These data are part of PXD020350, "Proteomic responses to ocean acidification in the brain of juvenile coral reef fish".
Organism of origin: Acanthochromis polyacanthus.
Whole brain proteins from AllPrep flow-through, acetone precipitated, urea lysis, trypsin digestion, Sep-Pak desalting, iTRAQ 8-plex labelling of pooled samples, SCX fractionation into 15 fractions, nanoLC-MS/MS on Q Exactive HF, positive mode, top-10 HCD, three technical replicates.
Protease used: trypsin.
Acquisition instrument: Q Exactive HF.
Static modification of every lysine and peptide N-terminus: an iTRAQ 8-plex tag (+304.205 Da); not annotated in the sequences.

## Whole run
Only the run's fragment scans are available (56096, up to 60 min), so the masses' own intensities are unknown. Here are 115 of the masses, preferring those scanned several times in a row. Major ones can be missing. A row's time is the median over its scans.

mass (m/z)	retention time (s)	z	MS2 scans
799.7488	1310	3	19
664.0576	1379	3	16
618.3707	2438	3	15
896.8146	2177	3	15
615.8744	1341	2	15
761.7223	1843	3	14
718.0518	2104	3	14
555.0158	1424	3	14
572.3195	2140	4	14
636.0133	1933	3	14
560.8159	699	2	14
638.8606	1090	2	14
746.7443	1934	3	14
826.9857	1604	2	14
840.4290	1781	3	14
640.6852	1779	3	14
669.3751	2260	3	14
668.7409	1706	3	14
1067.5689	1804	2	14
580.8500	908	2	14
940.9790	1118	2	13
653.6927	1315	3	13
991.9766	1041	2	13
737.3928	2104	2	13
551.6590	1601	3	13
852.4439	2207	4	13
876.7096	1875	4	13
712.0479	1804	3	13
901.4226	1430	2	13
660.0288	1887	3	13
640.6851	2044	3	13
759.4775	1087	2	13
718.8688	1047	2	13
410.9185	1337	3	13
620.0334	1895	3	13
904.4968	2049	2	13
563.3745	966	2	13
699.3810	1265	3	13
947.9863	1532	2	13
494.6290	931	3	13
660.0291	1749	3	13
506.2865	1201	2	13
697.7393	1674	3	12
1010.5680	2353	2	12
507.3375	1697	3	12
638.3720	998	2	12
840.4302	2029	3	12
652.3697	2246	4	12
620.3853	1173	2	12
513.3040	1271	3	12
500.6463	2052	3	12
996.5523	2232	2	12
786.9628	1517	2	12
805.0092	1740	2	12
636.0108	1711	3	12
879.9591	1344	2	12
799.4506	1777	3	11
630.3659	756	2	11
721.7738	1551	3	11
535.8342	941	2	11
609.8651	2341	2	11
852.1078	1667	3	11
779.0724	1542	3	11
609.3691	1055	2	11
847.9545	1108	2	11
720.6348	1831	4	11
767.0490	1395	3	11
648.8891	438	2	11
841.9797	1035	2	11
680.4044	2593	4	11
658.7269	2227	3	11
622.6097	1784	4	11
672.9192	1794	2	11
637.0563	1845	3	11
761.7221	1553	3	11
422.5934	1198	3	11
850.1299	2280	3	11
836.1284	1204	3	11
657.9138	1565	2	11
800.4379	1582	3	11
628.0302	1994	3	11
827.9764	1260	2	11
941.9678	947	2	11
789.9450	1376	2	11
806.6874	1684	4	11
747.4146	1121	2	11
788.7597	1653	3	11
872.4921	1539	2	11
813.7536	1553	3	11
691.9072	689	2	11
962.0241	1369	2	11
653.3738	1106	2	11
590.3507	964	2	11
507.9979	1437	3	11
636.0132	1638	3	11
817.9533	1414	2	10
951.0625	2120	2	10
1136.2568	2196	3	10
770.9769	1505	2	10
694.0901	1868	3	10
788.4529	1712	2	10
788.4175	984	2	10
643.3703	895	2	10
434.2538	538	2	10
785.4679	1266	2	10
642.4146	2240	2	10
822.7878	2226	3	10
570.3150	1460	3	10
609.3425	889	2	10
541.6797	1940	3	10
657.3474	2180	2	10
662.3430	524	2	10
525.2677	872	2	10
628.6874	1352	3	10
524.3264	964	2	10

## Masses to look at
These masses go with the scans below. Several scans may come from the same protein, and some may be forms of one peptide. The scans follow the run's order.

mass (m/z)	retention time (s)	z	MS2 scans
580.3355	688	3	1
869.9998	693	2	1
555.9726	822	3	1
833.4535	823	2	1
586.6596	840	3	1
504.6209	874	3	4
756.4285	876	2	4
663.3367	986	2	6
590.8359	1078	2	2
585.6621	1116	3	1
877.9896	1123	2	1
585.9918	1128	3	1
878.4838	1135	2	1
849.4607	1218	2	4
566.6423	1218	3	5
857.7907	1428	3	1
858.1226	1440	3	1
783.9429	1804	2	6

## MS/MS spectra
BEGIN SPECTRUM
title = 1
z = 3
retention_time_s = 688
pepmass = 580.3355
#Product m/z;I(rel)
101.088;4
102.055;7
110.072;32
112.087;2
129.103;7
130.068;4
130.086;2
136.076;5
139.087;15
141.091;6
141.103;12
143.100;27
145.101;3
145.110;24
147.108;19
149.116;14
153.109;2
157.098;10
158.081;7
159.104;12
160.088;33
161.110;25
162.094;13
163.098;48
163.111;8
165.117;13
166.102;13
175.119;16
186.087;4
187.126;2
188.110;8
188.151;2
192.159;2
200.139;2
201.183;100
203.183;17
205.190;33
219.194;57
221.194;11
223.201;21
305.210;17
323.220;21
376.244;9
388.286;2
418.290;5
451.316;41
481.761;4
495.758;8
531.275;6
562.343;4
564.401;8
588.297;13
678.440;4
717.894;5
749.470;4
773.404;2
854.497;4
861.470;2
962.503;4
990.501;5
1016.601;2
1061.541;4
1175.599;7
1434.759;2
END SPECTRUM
Fragment matches: imm E at 102.055 | imm R-NH3 at 112.087 | cleaved tag at 305.210 | b1 at 376.244 | y1 at 451.316 | b6++ at 495.758 | b7++ at 531.275 | y2 at 564.401 | b8++ at 588.297 | y3 at 678.440 | y4 at 749.470 | b4-NH3 at 773.404 | b5 at 861.470 | b6 at 990.501 | b7 at 1061.541 | b8 at 1175.599
First choice: AREEAEANLK (0.90)
Source protein: Internexin neuronal intermediate filament protein, alpha b (A0A3Q1F529)

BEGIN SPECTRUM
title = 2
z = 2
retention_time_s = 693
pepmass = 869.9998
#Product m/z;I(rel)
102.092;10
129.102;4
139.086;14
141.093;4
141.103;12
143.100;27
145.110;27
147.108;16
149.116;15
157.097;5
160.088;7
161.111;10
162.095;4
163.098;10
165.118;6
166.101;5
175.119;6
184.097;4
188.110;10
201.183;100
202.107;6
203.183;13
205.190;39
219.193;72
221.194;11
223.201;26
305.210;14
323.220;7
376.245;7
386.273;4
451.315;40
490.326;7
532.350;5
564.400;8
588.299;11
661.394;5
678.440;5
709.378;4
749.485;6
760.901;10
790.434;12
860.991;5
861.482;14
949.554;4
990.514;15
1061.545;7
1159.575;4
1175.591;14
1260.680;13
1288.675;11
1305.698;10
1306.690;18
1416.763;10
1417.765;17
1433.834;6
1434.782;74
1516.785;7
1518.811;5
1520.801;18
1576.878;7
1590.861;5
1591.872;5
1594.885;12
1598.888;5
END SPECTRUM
The same neutral mass as scan 1, in a different charge state and at about the same time. Recurring here: scan 1's b6, b7, b8, b8++, y1, y2, y3 and y4.
Fragment matches: cleaved tag at 305.210 | b1 at 376.245 | y1 at 451.315 | b2 at 532.350 | y2 at 564.400 | b8++ at 588.299 | b3 at 661.394 | y3 at 678.440 | y4 at 749.485 | b4 at 790.434 | precursor-H2O++ at 860.991 | b5 at 861.482 | y6 at 949.554 | b6 at 990.514 | b7 at 1061.545 | b8 at 1175.591 | a9 at 1260.680 | b9 at 1288.675
First choice: AREEAEANLK (0.99)
Source protein: Internexin neuronal intermediate filament protein, alpha b (A0A3Q1F529)

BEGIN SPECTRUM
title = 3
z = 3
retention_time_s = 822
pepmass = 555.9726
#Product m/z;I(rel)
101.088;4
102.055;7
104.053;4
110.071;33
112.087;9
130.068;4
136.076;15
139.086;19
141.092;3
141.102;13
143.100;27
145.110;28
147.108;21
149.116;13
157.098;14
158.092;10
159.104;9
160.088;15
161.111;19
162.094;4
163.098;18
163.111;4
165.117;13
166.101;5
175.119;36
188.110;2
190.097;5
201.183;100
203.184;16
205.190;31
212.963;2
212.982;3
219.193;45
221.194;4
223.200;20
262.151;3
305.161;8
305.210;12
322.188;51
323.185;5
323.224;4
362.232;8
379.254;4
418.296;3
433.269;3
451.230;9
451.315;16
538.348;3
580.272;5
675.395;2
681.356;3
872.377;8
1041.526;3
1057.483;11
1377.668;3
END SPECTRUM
Fragment matches: imm E at 102.055 | imm R-NH3 at 112.087 | imm Y at 136.076 | y1-NH3 at 158.092 | y1 at 175.119 | y2-NH3 at 305.161 | cleaved tag at 305.210 | y2 at 322.188 | b1 at 362.232 | y3 at 451.230 | y4 at 580.272 | y6 at 872.377
First choice: GKYEEEFR (0.99)
Source protein: Internexin neuronal intermediate filament protein, alpha b (A0A3Q1F529)

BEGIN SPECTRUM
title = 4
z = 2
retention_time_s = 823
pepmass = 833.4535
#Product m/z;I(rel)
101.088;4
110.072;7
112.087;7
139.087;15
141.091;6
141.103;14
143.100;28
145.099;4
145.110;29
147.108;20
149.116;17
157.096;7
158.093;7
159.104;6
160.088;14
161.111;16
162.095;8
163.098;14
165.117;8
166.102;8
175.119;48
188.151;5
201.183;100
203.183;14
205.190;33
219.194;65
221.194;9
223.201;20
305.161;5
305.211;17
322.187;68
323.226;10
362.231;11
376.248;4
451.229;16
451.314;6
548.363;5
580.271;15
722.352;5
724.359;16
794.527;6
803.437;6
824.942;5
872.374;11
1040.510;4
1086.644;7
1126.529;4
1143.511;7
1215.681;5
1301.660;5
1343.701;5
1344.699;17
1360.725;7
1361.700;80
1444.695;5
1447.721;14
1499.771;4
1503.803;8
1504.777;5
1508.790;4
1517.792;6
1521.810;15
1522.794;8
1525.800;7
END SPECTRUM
Same neutral mass as scan 3, in a different charge state and at about the same time. Shared peaks include scan 3's b1, y1, y2, y3, y4 and y6.
Fragment matches: imm R-NH3 at 112.087 | y1-NH3 at 158.093 | y1 at 175.119 | y2-NH3 at 305.161 | cleaved tag at 305.211 | y2 at 322.187 | b1 at 362.231 | y3 at 451.229 | y4 at 580.271 | b2 at 794.527 | precursor-NH3++ at 824.942 | y6 at 872.374 | b4 at 1086.644 | b5 at 1215.681
First choice: GKYEEEFR (0.99)
Source protein: Internexin neuronal intermediate filament protein, alpha b (A0A3Q1F529)

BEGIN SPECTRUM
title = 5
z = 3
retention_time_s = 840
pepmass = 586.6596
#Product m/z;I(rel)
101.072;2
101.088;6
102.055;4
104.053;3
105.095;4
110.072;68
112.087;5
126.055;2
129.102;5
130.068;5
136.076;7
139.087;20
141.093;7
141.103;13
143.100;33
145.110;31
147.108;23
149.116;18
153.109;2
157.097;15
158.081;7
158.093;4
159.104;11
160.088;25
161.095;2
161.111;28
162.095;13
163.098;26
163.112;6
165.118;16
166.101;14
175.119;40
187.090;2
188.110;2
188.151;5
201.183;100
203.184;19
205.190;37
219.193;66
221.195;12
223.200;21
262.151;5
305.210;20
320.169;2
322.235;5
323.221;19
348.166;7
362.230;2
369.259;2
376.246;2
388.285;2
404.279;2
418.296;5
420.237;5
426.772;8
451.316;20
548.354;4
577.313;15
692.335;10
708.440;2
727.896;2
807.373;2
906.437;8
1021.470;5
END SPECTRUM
Fragment matches: imm M at 104.053 | imm R-NH3 at 112.087 | y1-NH3 at 158.093 | y1 at 175.119 | cleaved tag at 305.210 | b1++ at 369.259 | b2++ at 426.772 | y5 at 577.313 | y6 at 692.335 | y7 at 807.373 | y8 at 906.437 | y9 at 1021.470
First choice: KDVDDATMVR (0.90)
Source protein: Internexin neuronal intermediate filament protein, alpha b (A0A3Q1F529)

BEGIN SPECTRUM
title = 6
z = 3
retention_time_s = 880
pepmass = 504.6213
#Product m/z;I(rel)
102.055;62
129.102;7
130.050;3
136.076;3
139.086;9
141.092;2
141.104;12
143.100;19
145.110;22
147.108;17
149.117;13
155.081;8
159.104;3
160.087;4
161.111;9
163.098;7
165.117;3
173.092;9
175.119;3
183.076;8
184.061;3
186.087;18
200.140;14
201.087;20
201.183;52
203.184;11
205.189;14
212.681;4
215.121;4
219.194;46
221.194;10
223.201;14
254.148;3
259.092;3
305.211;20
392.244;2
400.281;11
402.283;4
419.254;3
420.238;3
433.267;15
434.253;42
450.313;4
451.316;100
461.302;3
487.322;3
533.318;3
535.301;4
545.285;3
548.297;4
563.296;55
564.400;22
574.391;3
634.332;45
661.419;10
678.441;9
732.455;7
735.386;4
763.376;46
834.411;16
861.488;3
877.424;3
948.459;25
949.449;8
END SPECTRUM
Compared with scan 1, this peptide measures about 227.14 Da lighter. The peaks in common include that scan's y1, y2 and y3. Moved by the same mass: that scan's b5 to 634.332 (b3 here), b6 to 763.376 (b4 here), b7 to 834.411 (b5 here), b8 to 948.459 (b6 here).
Fragment matches: imm E at 102.055 | internal EA-CO at 173.092 | internal EA-H2O at 183.076 | internal AN at 186.087 | internal EA at 201.087 | cleaved tag at 305.211 | b1 at 434.253 | y1 at 451.316 | a2 at 535.301 | b2-H2O at 545.285 | b2 at 563.296 | y2 at 564.400 | b3 at 634.332 | y3-NH3 at 661.419 | y3 at 678.441 | y4-NH3 at 732.455 | b4 at 763.376 | b5 at 834.411 | y5-NH3 at 861.488 | b6 at 948.459
First choice: EEAEANLK (0.99)
Source protein: Internexin neuronal intermediate filament protein, alpha b (A0A3Q1F529)

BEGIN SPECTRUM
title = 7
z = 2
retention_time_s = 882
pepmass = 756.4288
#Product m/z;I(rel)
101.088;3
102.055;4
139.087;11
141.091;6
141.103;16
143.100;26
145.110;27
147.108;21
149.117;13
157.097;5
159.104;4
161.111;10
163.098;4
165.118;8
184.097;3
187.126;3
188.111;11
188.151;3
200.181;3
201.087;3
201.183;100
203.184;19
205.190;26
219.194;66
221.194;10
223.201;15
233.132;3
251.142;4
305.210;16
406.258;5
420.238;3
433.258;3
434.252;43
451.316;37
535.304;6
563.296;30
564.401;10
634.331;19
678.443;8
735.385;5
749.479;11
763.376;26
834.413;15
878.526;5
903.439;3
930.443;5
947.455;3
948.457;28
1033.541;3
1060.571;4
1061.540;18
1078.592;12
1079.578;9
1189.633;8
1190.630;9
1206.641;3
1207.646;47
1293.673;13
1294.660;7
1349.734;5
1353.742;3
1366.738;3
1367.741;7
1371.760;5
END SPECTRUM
Same neutral mass as scan 6, at another charge and at about the same time. Recurring here: scan 6's b2, b3, b4, b5, b6, y1, y2 and y3.
Fragment matches: imm E at 102.055 | cleaved tag at 305.210 | a1 at 406.258 | b1 at 434.252 | y1 at 451.316 | a2 at 535.304 | b2 at 563.296 | y2 at 564.401 | b3 at 634.331 | y3 at 678.443 | a4 at 735.385 | y4 at 749.479 | b4 at 763.376 | b5 at 834.413 | y5 at 878.526 | b6-H2O at 930.443 | b6 at 948.457 | a7 at 1033.541 | b7 at 1061.540 | y7 at 1078.592
First choice: EEAEANLK (0.99)
Source protein: Internexin neuronal intermediate filament protein, alpha b (A0A3Q1F529)

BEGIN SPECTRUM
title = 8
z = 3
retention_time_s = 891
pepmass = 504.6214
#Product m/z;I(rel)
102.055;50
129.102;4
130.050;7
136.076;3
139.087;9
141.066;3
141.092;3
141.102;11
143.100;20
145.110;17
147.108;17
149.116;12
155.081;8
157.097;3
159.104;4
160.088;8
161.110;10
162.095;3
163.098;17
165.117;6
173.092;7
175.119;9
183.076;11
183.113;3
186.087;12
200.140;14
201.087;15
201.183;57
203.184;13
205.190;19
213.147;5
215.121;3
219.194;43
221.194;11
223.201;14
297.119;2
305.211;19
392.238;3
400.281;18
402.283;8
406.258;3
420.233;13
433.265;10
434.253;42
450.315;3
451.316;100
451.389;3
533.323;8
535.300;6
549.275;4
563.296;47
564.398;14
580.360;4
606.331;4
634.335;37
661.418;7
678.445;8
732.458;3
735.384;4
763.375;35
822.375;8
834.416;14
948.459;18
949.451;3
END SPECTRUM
Same precursor as scan 6 and at about the same time. Shared peaks include that scan's b2, b3, b4, b5, b6, y1, y2 and y3.
Fragment matches: imm E at 102.055 | cleaved tag at 305.211 | a1 at 406.258 | b1 at 434.253 | y1 at 451.316 | a2 at 535.300 | b2 at 563.296 | y2 at 564.398 | a3 at 606.331 | b3 at 634.335 | y3-NH3 at 661.418 | y3 at 678.445 | y4-NH3 at 732.458 | a4 at 735.384 | b4 at 763.375 | b5 at 834.416 | b6 at 948.459
First choice: EEAEANLK (0.99)
Source protein: Internexin neuronal intermediate filament protein, alpha b (A0A3Q1F529)

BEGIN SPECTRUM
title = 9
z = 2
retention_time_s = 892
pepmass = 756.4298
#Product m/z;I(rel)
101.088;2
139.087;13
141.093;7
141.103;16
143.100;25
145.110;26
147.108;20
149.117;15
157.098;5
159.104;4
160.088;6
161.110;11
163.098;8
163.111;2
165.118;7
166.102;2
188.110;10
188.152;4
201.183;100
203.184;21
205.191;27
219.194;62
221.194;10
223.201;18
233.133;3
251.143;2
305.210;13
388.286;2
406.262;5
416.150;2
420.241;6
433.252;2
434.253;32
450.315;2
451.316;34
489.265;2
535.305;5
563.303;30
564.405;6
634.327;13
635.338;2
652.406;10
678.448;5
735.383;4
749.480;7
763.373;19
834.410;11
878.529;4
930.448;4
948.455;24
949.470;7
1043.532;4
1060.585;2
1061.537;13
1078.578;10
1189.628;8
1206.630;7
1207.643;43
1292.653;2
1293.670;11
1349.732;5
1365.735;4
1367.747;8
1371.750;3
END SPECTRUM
Same precursor as scan 7 and at about the same time. The peaks in common include that scan's b5, b6, b7, y1, y2, y3, y4 and y5.
Fragment matches: cleaved tag at 305.210 | a1 at 406.262 | b1 at 434.253 | y1 at 451.316 | a2 at 535.305 | b2 at 563.303 | y2 at 564.405 | b3 at 634.327 | y3 at 678.448 | a4 at 735.383 | y4 at 749.480 | b4 at 763.373 | b5 at 834.410 | y5 at 878.529 | b6-H2O at 930.448 | b6 at 948.455 | b7-H2O at 1043.532 | y7-H2O at 1060.585 | b7 at 1061.537
First choice: EEAEANLK (0.99)
Source protein: Internexin neuronal intermediate filament protein, alpha b (A0A3Q1F529)

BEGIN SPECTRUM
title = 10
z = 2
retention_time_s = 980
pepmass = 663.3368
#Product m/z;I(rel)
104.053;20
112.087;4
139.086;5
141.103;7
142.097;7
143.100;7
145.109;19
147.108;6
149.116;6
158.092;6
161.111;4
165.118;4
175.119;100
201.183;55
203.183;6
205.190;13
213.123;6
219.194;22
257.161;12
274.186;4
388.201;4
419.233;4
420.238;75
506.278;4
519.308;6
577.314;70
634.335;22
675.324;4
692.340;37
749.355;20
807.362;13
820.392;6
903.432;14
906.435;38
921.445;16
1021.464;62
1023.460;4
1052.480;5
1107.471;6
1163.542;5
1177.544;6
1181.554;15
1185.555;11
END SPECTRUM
Against scan 5, the neutral mass is about 432.30 Da lighter. Recurring here: that scan's y1, y5, y6, y7 and y8.
Fragment matches: imm M at 104.053 | imm R-NH3 at 112.087 | y1-NH3 at 158.092 | y1 at 175.119 | y2-NH3 at 257.161 | y2 at 274.186 | y3-NH3 at 388.201 | b1 at 420.238 | y4 at 506.278 | b2 at 519.308 | y5 at 577.314 | b3 at 634.335 | y6-NH3 at 675.324 | y6 at 692.340 | b4 at 749.355 | y7 at 807.362 | b5 at 820.392 | b6-H2O at 903.432 | y8 at 906.435 | b6 at 921.445 | b7 at 1052.480
First choice: DVDDATMVR (0.99)
Source protein: Internexin neuronal intermediate filament protein, alpha b (A0A3Q1F529)

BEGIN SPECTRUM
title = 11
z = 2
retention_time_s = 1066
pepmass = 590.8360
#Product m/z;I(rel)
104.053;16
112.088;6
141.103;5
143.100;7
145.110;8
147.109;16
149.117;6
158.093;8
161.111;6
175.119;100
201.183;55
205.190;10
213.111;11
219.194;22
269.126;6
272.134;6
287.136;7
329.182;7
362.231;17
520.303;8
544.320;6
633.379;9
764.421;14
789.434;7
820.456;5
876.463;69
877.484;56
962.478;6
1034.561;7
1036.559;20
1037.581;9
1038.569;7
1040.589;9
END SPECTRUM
Fragment matches: imm M at 104.053 | imm R-NH3 at 112.088 | y1-NH3 at 158.093 | y1 at 175.119 | y2-NH3 at 287.136 | b2 at 520.303 | b3 at 633.379 | b4 at 764.421 | y6 at 789.434
First choice: SQLMIER (0.70)
Source protein: Internexin neuronal intermediate filament protein, alpha b (A0A3Q1F529), if the peptide is right

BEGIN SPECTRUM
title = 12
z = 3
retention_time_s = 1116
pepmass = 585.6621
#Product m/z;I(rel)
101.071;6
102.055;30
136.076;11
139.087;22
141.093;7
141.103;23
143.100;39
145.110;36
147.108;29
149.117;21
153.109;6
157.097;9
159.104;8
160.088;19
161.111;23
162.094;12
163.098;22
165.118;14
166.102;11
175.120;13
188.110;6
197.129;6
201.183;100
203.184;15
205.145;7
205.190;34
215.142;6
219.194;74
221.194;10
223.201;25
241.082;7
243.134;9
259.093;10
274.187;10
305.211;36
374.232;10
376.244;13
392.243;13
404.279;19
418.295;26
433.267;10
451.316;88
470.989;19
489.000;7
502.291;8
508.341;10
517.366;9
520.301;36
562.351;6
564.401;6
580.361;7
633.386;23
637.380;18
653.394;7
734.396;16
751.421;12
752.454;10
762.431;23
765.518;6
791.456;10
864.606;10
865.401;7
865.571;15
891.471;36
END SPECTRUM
Fragment matches: imm Q at 101.071 | imm E at 102.055 | cleaved tag at 305.211 | b1 at 392.243 | y1 at 451.316 | b2-H2O at 502.291 | b2 at 520.301 | y2-H2O at 562.351 | y2 at 580.361 | b3 at 633.386 | y3 at 637.380 | y4-NH3 at 734.396 | y4 at 751.421 | b4 at 762.431 | b5 at 891.471
First choice: SQLEELNGEK (0.99)
Source protein: Internexin neuronal intermediate filament protein, alpha b (A0A3Q1F529)

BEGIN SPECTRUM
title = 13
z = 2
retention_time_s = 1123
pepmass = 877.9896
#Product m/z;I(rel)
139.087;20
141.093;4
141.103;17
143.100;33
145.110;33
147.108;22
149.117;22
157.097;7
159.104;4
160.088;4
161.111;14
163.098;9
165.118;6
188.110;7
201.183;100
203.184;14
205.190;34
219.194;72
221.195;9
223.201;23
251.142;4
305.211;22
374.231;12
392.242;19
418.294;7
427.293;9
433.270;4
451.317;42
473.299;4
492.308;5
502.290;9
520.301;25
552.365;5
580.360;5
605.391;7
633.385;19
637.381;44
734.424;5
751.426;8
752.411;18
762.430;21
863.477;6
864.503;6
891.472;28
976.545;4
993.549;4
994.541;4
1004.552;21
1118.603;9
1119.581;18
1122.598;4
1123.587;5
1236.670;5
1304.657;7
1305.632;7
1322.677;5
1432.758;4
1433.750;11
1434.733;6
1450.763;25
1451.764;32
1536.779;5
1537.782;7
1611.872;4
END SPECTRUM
The same neutral mass as scan 12, at another charge and at about the same time. Recurring here: scan 12's b2, b3, b4, b5, y1, y2, y3 and y4.
Fragment matches: cleaved tag at 305.211 | b1 at 392.242 | y1 at 451.317 | a2 at 492.308 | b2-H2O at 502.290 | b2 at 520.301 | y2 at 580.360 | a3 at 605.391 | b3 at 633.385 | y3 at 637.381 | y4 at 751.426 | b4 at 762.430 | a5 at 863.477 | y5 at 864.503 | b5 at 891.472 | y6 at 993.549 | b6 at 1004.552 | b7 at 1118.603 | y7 at 1122.598 | b9 at 1304.657
First choice: SQLEELNGEK (0.99)
Source protein: Internexin neuronal intermediate filament protein, alpha b (A0A3Q1F529)

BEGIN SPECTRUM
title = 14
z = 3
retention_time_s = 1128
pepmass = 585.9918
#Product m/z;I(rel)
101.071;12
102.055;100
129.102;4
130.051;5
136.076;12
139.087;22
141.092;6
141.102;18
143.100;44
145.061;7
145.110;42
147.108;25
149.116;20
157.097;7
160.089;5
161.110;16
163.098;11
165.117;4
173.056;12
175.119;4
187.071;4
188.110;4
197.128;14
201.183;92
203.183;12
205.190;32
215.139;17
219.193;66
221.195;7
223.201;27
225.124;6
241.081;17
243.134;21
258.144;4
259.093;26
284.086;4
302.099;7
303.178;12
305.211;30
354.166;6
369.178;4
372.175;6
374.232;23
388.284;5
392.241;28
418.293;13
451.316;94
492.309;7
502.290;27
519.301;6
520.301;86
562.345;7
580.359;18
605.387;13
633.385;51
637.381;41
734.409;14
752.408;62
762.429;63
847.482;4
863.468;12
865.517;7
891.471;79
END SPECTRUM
Compared with scan 13, this peptide measures about 0.99 Da heavier. Recurring here: scan 13's b1, b2, b3, b4, b5, y1, y2 and y3. Moved by the same mass: scan 13's y4 to 752.408.
Fragment matches: imm Q at 101.071 | imm E at 102.055 | internal N(+0.98)G-CO at 145.061 | internal N(+0.98)G at 173.056 | internal GE at 187.071 | internal LE-CO at 215.139 | internal LE-H2O at 225.124 | internal EE-H2O at 241.081 | internal LE at 243.134 | internal EE at 259.093 | internal N(+0.98)GE-H2O at 284.086 | internal N(+0.98)GE at 302.099 | cleaved tag at 305.211 | internal LEE-H2O at 354.166 | internal LEE at 372.175 | b1 at 392.241 | y1 at 451.316 | a2 at 492.309 | b2-H2O at 502.290 | b2 at 520.301 | y2-H2O at 562.345 | y2 at 580.359 | a3 at 605.387 | b3 at 633.385 | y3 at 637.381 | y4 at 752.408 | b4 at 762.429 | y5-H2O at 847.482 | b5 at 891.471
First choice: SQLEELN(+0.98)GEK (0.90)
Source protein: Internexin neuronal intermediate filament protein, alpha b (A0A3Q1F529)

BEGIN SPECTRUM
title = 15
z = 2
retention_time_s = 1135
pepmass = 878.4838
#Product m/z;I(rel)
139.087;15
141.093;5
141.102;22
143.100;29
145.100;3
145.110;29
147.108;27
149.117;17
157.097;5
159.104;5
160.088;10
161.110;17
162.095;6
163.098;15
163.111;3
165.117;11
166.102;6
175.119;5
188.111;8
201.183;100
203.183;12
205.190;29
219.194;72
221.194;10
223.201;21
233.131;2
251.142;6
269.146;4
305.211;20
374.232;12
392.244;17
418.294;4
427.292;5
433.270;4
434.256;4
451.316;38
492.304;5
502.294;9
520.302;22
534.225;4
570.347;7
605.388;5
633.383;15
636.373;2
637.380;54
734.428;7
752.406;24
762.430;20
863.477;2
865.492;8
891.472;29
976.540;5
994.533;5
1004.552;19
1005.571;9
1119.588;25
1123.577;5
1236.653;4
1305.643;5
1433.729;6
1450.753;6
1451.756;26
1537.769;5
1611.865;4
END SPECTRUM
Same neutral mass as scan 14, in a different charge state and at about the same time. Recurring here: that scan's b1, b2, b3, b4, b5, y1, y3 and y4.
Fragment matches: cleaved tag at 305.211 | b1 at 392.244 | y1 at 451.316 | a2 at 492.304 | b2-H2O at 502.294 | b2 at 520.302 | a3 at 605.388 | b3 at 633.383 | y3 at 637.380 | a4 at 734.428 | y4 at 752.406 | b4 at 762.430 | a5 at 863.477 | y5 at 865.492 | b5 at 891.472 | y6 at 994.533 | b6 at 1004.552 | b7 at 1119.588 | y7 at 1123.577 | y8 at 1236.653 | b9 at 1305.643
First choice: SQLEELN(+0.98)GEK (0.99)
Source protein: Internexin neuronal intermediate filament protein, alpha b (A0A3Q1F529)

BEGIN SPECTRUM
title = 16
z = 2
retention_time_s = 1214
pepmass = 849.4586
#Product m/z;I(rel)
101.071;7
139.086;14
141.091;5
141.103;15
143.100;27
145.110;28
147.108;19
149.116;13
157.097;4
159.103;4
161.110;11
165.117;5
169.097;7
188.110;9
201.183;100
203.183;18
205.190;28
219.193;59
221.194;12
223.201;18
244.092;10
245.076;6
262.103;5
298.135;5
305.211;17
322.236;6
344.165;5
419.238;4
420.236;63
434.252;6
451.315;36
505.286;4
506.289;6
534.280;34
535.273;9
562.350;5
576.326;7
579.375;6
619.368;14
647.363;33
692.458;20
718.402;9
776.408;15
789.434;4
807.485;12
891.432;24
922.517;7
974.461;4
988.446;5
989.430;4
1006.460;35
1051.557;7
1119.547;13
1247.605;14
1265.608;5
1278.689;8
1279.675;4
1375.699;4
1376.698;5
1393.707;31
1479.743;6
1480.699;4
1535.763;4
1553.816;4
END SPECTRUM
Fragment matches: imm Q at 101.071 | cleaved tag at 305.211 | b1 at 420.236 | y1 at 451.315 | a2 at 506.289 | b2 at 534.280 | y2-NH3 at 562.350 | y2 at 579.375 | a3 at 619.368 | b3 at 647.363 | y3 at 692.458 | b4 at 776.408 | y4 at 807.485 | b5 at 891.432 | y5 at 922.517 | b6-H2O at 988.446 | b6-NH3 at 989.430 | b6 at 1006.460 | y6 at 1051.557 | b7 at 1119.547 | b8 at 1247.605 | y8 at 1278.689
First choice: DNIEDDLQK (0.99)
Source protein: Internexin neuronal intermediate filament protein, alpha b (A0A3Q1F529)

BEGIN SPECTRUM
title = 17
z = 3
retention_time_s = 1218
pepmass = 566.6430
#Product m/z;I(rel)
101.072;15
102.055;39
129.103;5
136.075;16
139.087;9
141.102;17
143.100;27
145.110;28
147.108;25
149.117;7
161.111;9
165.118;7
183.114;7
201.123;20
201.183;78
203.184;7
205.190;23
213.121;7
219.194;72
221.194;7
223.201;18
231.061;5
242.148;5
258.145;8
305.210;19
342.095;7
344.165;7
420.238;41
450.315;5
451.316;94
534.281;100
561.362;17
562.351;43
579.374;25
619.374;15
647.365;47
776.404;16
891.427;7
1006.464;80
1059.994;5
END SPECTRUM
The same neutral mass as scan 16, at another charge and at about the same time. Shared peaks include scan 16's b1, b2, b3, b4, b5, b6, y1 and y2.
Fragment matches: imm Q at 101.072 | imm E at 102.055 | internal DD at 231.061 | internal LQ at 242.148 | cleaved tag at 305.210 | b1 at 420.238 | y1 at 451.316 | b2 at 534.281 | y2-H2O at 561.362 | y2-NH3 at 562.351 | y2 at 579.374 | a3 at 619.374 | b3 at 647.365 | b4 at 776.404 | b5 at 891.427 | b6 at 1006.464
First choice: DNIEDDLQK (0.99)
Source protein: Internexin neuronal intermediate filament protein, alpha b (A0A3Q1F529)

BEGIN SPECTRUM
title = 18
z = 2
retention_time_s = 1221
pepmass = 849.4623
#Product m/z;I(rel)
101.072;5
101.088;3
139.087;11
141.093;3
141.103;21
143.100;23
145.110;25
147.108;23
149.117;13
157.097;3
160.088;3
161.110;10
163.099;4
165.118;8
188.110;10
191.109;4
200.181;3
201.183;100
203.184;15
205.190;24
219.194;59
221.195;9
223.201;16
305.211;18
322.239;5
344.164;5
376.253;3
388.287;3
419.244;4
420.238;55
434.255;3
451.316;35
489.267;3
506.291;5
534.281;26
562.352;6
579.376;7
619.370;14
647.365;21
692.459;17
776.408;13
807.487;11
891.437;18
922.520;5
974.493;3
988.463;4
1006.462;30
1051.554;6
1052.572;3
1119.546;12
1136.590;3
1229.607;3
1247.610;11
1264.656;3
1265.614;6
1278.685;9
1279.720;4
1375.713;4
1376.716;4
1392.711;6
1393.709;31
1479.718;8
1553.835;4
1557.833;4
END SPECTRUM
The same neutral mass as scan 17, at another charge and at about the same time. Recurring here: that scan's b1, b2, b3, b4, b5, b6, y1 and y2.
Fragment matches: imm Q at 101.072 | cleaved tag at 305.211 | b1 at 420.238 | y1 at 451.316 | a2 at 506.291 | b2 at 534.281 | y2-NH3 at 562.352 | y2 at 579.376 | a3 at 619.370 | b3 at 647.365 | y3 at 692.459 | b4 at 776.408 | y4 at 807.487 | b5 at 891.437 | y5 at 922.520 | b6-H2O at 988.463 | b6 at 1006.462 | y6 at 1051.554 | b7 at 1119.546 | b8-H2O at 1229.607 | b8 at 1247.610 | y8 at 1278.685
First choice: DNIEDDLQK (0.99)
Source protein: Internexin neuronal intermediate filament protein, alpha b (A0A3Q1F529)

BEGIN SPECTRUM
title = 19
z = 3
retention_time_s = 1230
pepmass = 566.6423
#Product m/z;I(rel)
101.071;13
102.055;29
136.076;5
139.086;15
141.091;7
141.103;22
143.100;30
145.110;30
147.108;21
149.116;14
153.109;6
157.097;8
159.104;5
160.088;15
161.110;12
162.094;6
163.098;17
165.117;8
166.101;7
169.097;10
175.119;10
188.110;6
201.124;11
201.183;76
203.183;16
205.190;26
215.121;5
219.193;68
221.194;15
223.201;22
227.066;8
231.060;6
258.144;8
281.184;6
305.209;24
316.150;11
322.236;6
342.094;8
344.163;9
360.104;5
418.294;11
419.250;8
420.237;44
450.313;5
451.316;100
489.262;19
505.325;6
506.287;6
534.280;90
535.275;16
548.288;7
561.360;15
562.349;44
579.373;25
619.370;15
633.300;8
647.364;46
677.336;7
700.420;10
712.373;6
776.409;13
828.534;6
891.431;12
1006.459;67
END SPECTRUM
The same precursor as scan 17 and at about the same time. The peaks in common include scan 17's b1, b2, b3, b4, b5, b6, y1 and y2.
Fragment matches: imm Q at 101.071 | imm E at 102.055 | cleaved tag at 305.209 | internal EDD at 360.104 | b1 at 420.237 | y1 at 451.316 | a2 at 506.287 | b2 at 534.280 | y2-H2O at 561.360 | y2-NH3 at 562.349 | y2 at 579.373 | a3 at 619.370 | b3 at 647.364 | b4 at 776.409 | b5 at 891.431 | b6 at 1006.459
First choice: DNIEDDLQK (0.99)
Source protein: Internexin neuronal intermediate filament protein, alpha b (A0A3Q1F529)

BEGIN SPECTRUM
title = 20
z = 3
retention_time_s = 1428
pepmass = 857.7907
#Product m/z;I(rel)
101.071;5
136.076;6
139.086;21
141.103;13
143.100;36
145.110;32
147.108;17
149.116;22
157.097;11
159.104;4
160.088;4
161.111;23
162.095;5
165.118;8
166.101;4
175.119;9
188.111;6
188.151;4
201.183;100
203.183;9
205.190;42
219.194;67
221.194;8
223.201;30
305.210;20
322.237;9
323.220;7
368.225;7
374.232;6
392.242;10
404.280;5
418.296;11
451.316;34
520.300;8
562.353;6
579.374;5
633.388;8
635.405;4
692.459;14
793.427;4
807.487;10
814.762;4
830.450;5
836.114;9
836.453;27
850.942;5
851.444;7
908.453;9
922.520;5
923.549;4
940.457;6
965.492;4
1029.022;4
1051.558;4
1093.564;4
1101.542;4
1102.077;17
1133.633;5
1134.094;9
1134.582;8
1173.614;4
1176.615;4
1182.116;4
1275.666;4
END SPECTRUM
Compared with scan 18, this peptide measures about 873.44 Da heavier. Shared peaks include scan 18's y1, y2, y3, y4, y5 and y6.
Fragment matches: imm Q at 101.071 | cleaved tag at 305.210 | b1 at 392.242 | y1 at 451.316 | b2 at 520.300 | y2-NH3 at 562.353 | y2 at 579.374 | b3 at 633.388 | y3 at 692.459 | y4 at 807.487 | precursor-CH4SO+++ at 836.453 | y5 at 922.520 | b13++ at 940.457 | y6 at 1051.558 | b8-H2O at 1275.666
First choice: SQLM(+15.99)IERDNIEDDLQK (0.90)
Source protein: Internexin neuronal intermediate filament protein, alpha b (A0A3Q1F529)

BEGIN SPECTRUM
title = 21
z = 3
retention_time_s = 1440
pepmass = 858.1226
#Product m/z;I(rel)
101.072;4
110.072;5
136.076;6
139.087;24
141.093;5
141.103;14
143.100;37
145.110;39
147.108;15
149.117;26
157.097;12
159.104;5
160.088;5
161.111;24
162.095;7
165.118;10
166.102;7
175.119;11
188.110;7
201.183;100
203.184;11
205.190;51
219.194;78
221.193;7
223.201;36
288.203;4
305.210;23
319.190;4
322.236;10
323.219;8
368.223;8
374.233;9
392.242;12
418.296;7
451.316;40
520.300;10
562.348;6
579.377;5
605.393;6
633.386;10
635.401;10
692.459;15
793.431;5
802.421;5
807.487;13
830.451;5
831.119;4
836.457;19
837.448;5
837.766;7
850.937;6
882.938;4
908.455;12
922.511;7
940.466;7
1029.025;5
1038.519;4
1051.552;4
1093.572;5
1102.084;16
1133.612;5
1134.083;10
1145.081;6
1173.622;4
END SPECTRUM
Fragment matches: imm Q at 101.072 | cleaved tag at 305.210 | b1 at 392.242 | y1 at 451.316 | b2 at 520.300 | y2-NH3 at 562.348 | y2 at 579.377 | a3 at 605.393 | b3 at 633.386 | y3 at 692.459 | y4 at 807.487 | precursor-CH4SO+++ at 836.457 | b12++ at 882.938 | y5 at 922.511 | y6 at 1051.552
First choice: SQLM(+15.99)IERDNIEDDLQK via the M+1 peak (0.99)
Source protein: Internexin neuronal intermediate filament protein, alpha b (A0A3Q1F529)

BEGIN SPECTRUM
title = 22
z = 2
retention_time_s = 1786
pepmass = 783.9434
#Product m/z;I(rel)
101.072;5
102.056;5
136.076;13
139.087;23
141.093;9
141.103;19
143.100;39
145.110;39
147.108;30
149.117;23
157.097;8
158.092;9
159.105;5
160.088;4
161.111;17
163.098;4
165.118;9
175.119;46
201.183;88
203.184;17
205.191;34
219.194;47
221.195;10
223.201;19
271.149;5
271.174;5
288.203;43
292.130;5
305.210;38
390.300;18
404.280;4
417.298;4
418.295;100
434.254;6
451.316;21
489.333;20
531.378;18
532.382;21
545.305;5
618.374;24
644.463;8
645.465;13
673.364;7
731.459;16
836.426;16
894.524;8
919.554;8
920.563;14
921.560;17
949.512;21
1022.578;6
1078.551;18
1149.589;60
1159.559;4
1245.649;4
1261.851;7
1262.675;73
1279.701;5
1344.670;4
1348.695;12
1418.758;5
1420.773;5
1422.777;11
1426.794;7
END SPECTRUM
Fragment matches: imm Q at 101.072 | imm E at 102.056 | imm Y at 136.076 | y1-NH3 at 158.092 | y1 at 175.119 | y2-NH3 at 271.174 | y2 at 288.203 | internal YQ at 292.130 | cleaved tag at 305.210 | a1 at 390.300 | b1 at 418.295 | b2 at 489.333 | y4 at 545.305 | b3 at 618.374 | y5 at 673.364 | b4 at 731.459 | y6 at 836.426 | b5 at 894.524 | y7 at 949.512 | b6 at 1022.578 | y8 at 1078.551 | y9 at 1149.589
First choice: LAELYQQEIR (0.99)
Source protein: Internexin neuronal intermediate filament protein, alpha b (A0A3Q1F529)

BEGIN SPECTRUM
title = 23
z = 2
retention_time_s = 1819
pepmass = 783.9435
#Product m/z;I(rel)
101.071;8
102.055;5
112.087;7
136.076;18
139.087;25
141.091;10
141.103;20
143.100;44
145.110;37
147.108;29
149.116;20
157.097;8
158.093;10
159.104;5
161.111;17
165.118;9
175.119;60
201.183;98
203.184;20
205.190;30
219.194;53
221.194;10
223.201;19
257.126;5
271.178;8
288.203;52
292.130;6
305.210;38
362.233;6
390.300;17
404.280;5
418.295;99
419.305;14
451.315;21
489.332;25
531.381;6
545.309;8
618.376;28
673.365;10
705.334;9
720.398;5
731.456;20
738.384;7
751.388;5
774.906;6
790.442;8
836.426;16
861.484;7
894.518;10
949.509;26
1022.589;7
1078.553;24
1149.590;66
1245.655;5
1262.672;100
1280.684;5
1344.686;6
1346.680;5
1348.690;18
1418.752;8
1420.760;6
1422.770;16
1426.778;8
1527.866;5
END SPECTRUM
The same precursor as scan 22. Recurring here: that scan's y1, y2, y4, y5, y6, y7, y8 and y9.
Fragment matches: imm Q at 101.071 | imm E at 102.055 | imm R-NH3 at 112.087 | imm Y at 136.076 | y1-NH3 at 158.093 | y1 at 175.119 | internal QQ at 257.126 | y2-NH3 at 271.178 | y2 at 288.203 | internal YQ at 292.130 | a1 at 390.300 | b1 at 418.295 | b2 at 489.332 | y4 at 545.309 | b3 at 618.376 | y5 at 673.365 | b4 at 731.456 | y6 at 836.426 | b5 at 894.518 | y7 at 949.509 | b6 at 1022.589 | y8 at 1078.553 | y9 at 1149.590
First choice: LAELYQQEIR (0.99)
Source protein: Internexin neuronal intermediate filament protein, alpha b (A0A3Q1F529)

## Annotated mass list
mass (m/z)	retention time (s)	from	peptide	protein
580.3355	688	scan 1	AREEAEANLK	Internexin neuronal intermediate filament protein, alpha b (A0A3Q1F529)
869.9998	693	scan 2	AREEAEANLK	Internexin neuronal intermediate filament protein, alpha b (A0A3Q1F529)
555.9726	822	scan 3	GKYEEEFR	Internexin neuronal intermediate filament protein, alpha b (A0A3Q1F529)
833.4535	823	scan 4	GKYEEEFR	Internexin neuronal intermediate filament protein, alpha b (A0A3Q1F529)
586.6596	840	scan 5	KDVDDATMVR	Internexin neuronal intermediate filament protein, alpha b (A0A3Q1F529)
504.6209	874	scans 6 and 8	EEAEANLK	Internexin neuronal intermediate filament protein, alpha b (A0A3Q1F529)
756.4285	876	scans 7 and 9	EEAEANLK	Internexin neuronal intermediate filament protein, alpha b (A0A3Q1F529)
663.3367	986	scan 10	DVDDATMVR	Internexin neuronal intermediate filament protein, alpha b (A0A3Q1F529)
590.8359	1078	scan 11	SQLMIER (uncertain)	Internexin neuronal intermediate filament protein, alpha b (A0A3Q1F529), if the peptide is right
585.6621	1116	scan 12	SQLEELNGEK	Internexin neuronal intermediate filament protein, alpha b (A0A3Q1F529)
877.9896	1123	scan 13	SQLEELNGEK	Internexin neuronal intermediate filament protein, alpha b (A0A3Q1F529)
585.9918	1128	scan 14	SQLEELN(+0.98)GEK	Internexin neuronal intermediate filament protein, alpha b (A0A3Q1F529)
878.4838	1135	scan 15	SQLEELN(+0.98)GEK	Internexin neuronal intermediate filament protein, alpha b (A0A3Q1F529)
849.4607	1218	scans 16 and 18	DNIEDDLQK	Internexin neuronal intermediate filament protein, alpha b (A0A3Q1F529)
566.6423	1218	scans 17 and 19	DNIEDDLQK	Internexin neuronal intermediate filament protein, alpha b (A0A3Q1F529)
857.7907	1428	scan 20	SQLM(+15.99)IERDNIEDDLQK	Internexin neuronal intermediate filament protein, alpha b (A0A3Q1F529)
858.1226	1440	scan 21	SQLM(+15.99)IERDNIEDDLQK via the M+1 peak	Internexin neuronal intermediate filament protein, alpha b (A0A3Q1F529)
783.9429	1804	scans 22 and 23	LAELYQQEIR	Internexin neuronal intermediate filament protein, alpha b (A0A3Q1F529)

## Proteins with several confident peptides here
- Scans 1, 2, 3, 4, 5, 6, 7, 8, 9, 10, 12, 13, 14, 15, 16, 17, 18, 19, 20, 21, 22 and 23: 9 peptides of Internexin neuronal intermediate filament protein, alpha b (A0A3Q1F529). These scans cover residues 136-145, 149-174, 177-194 and 198-207 of its 482 residues. Scan 11 may belong here too.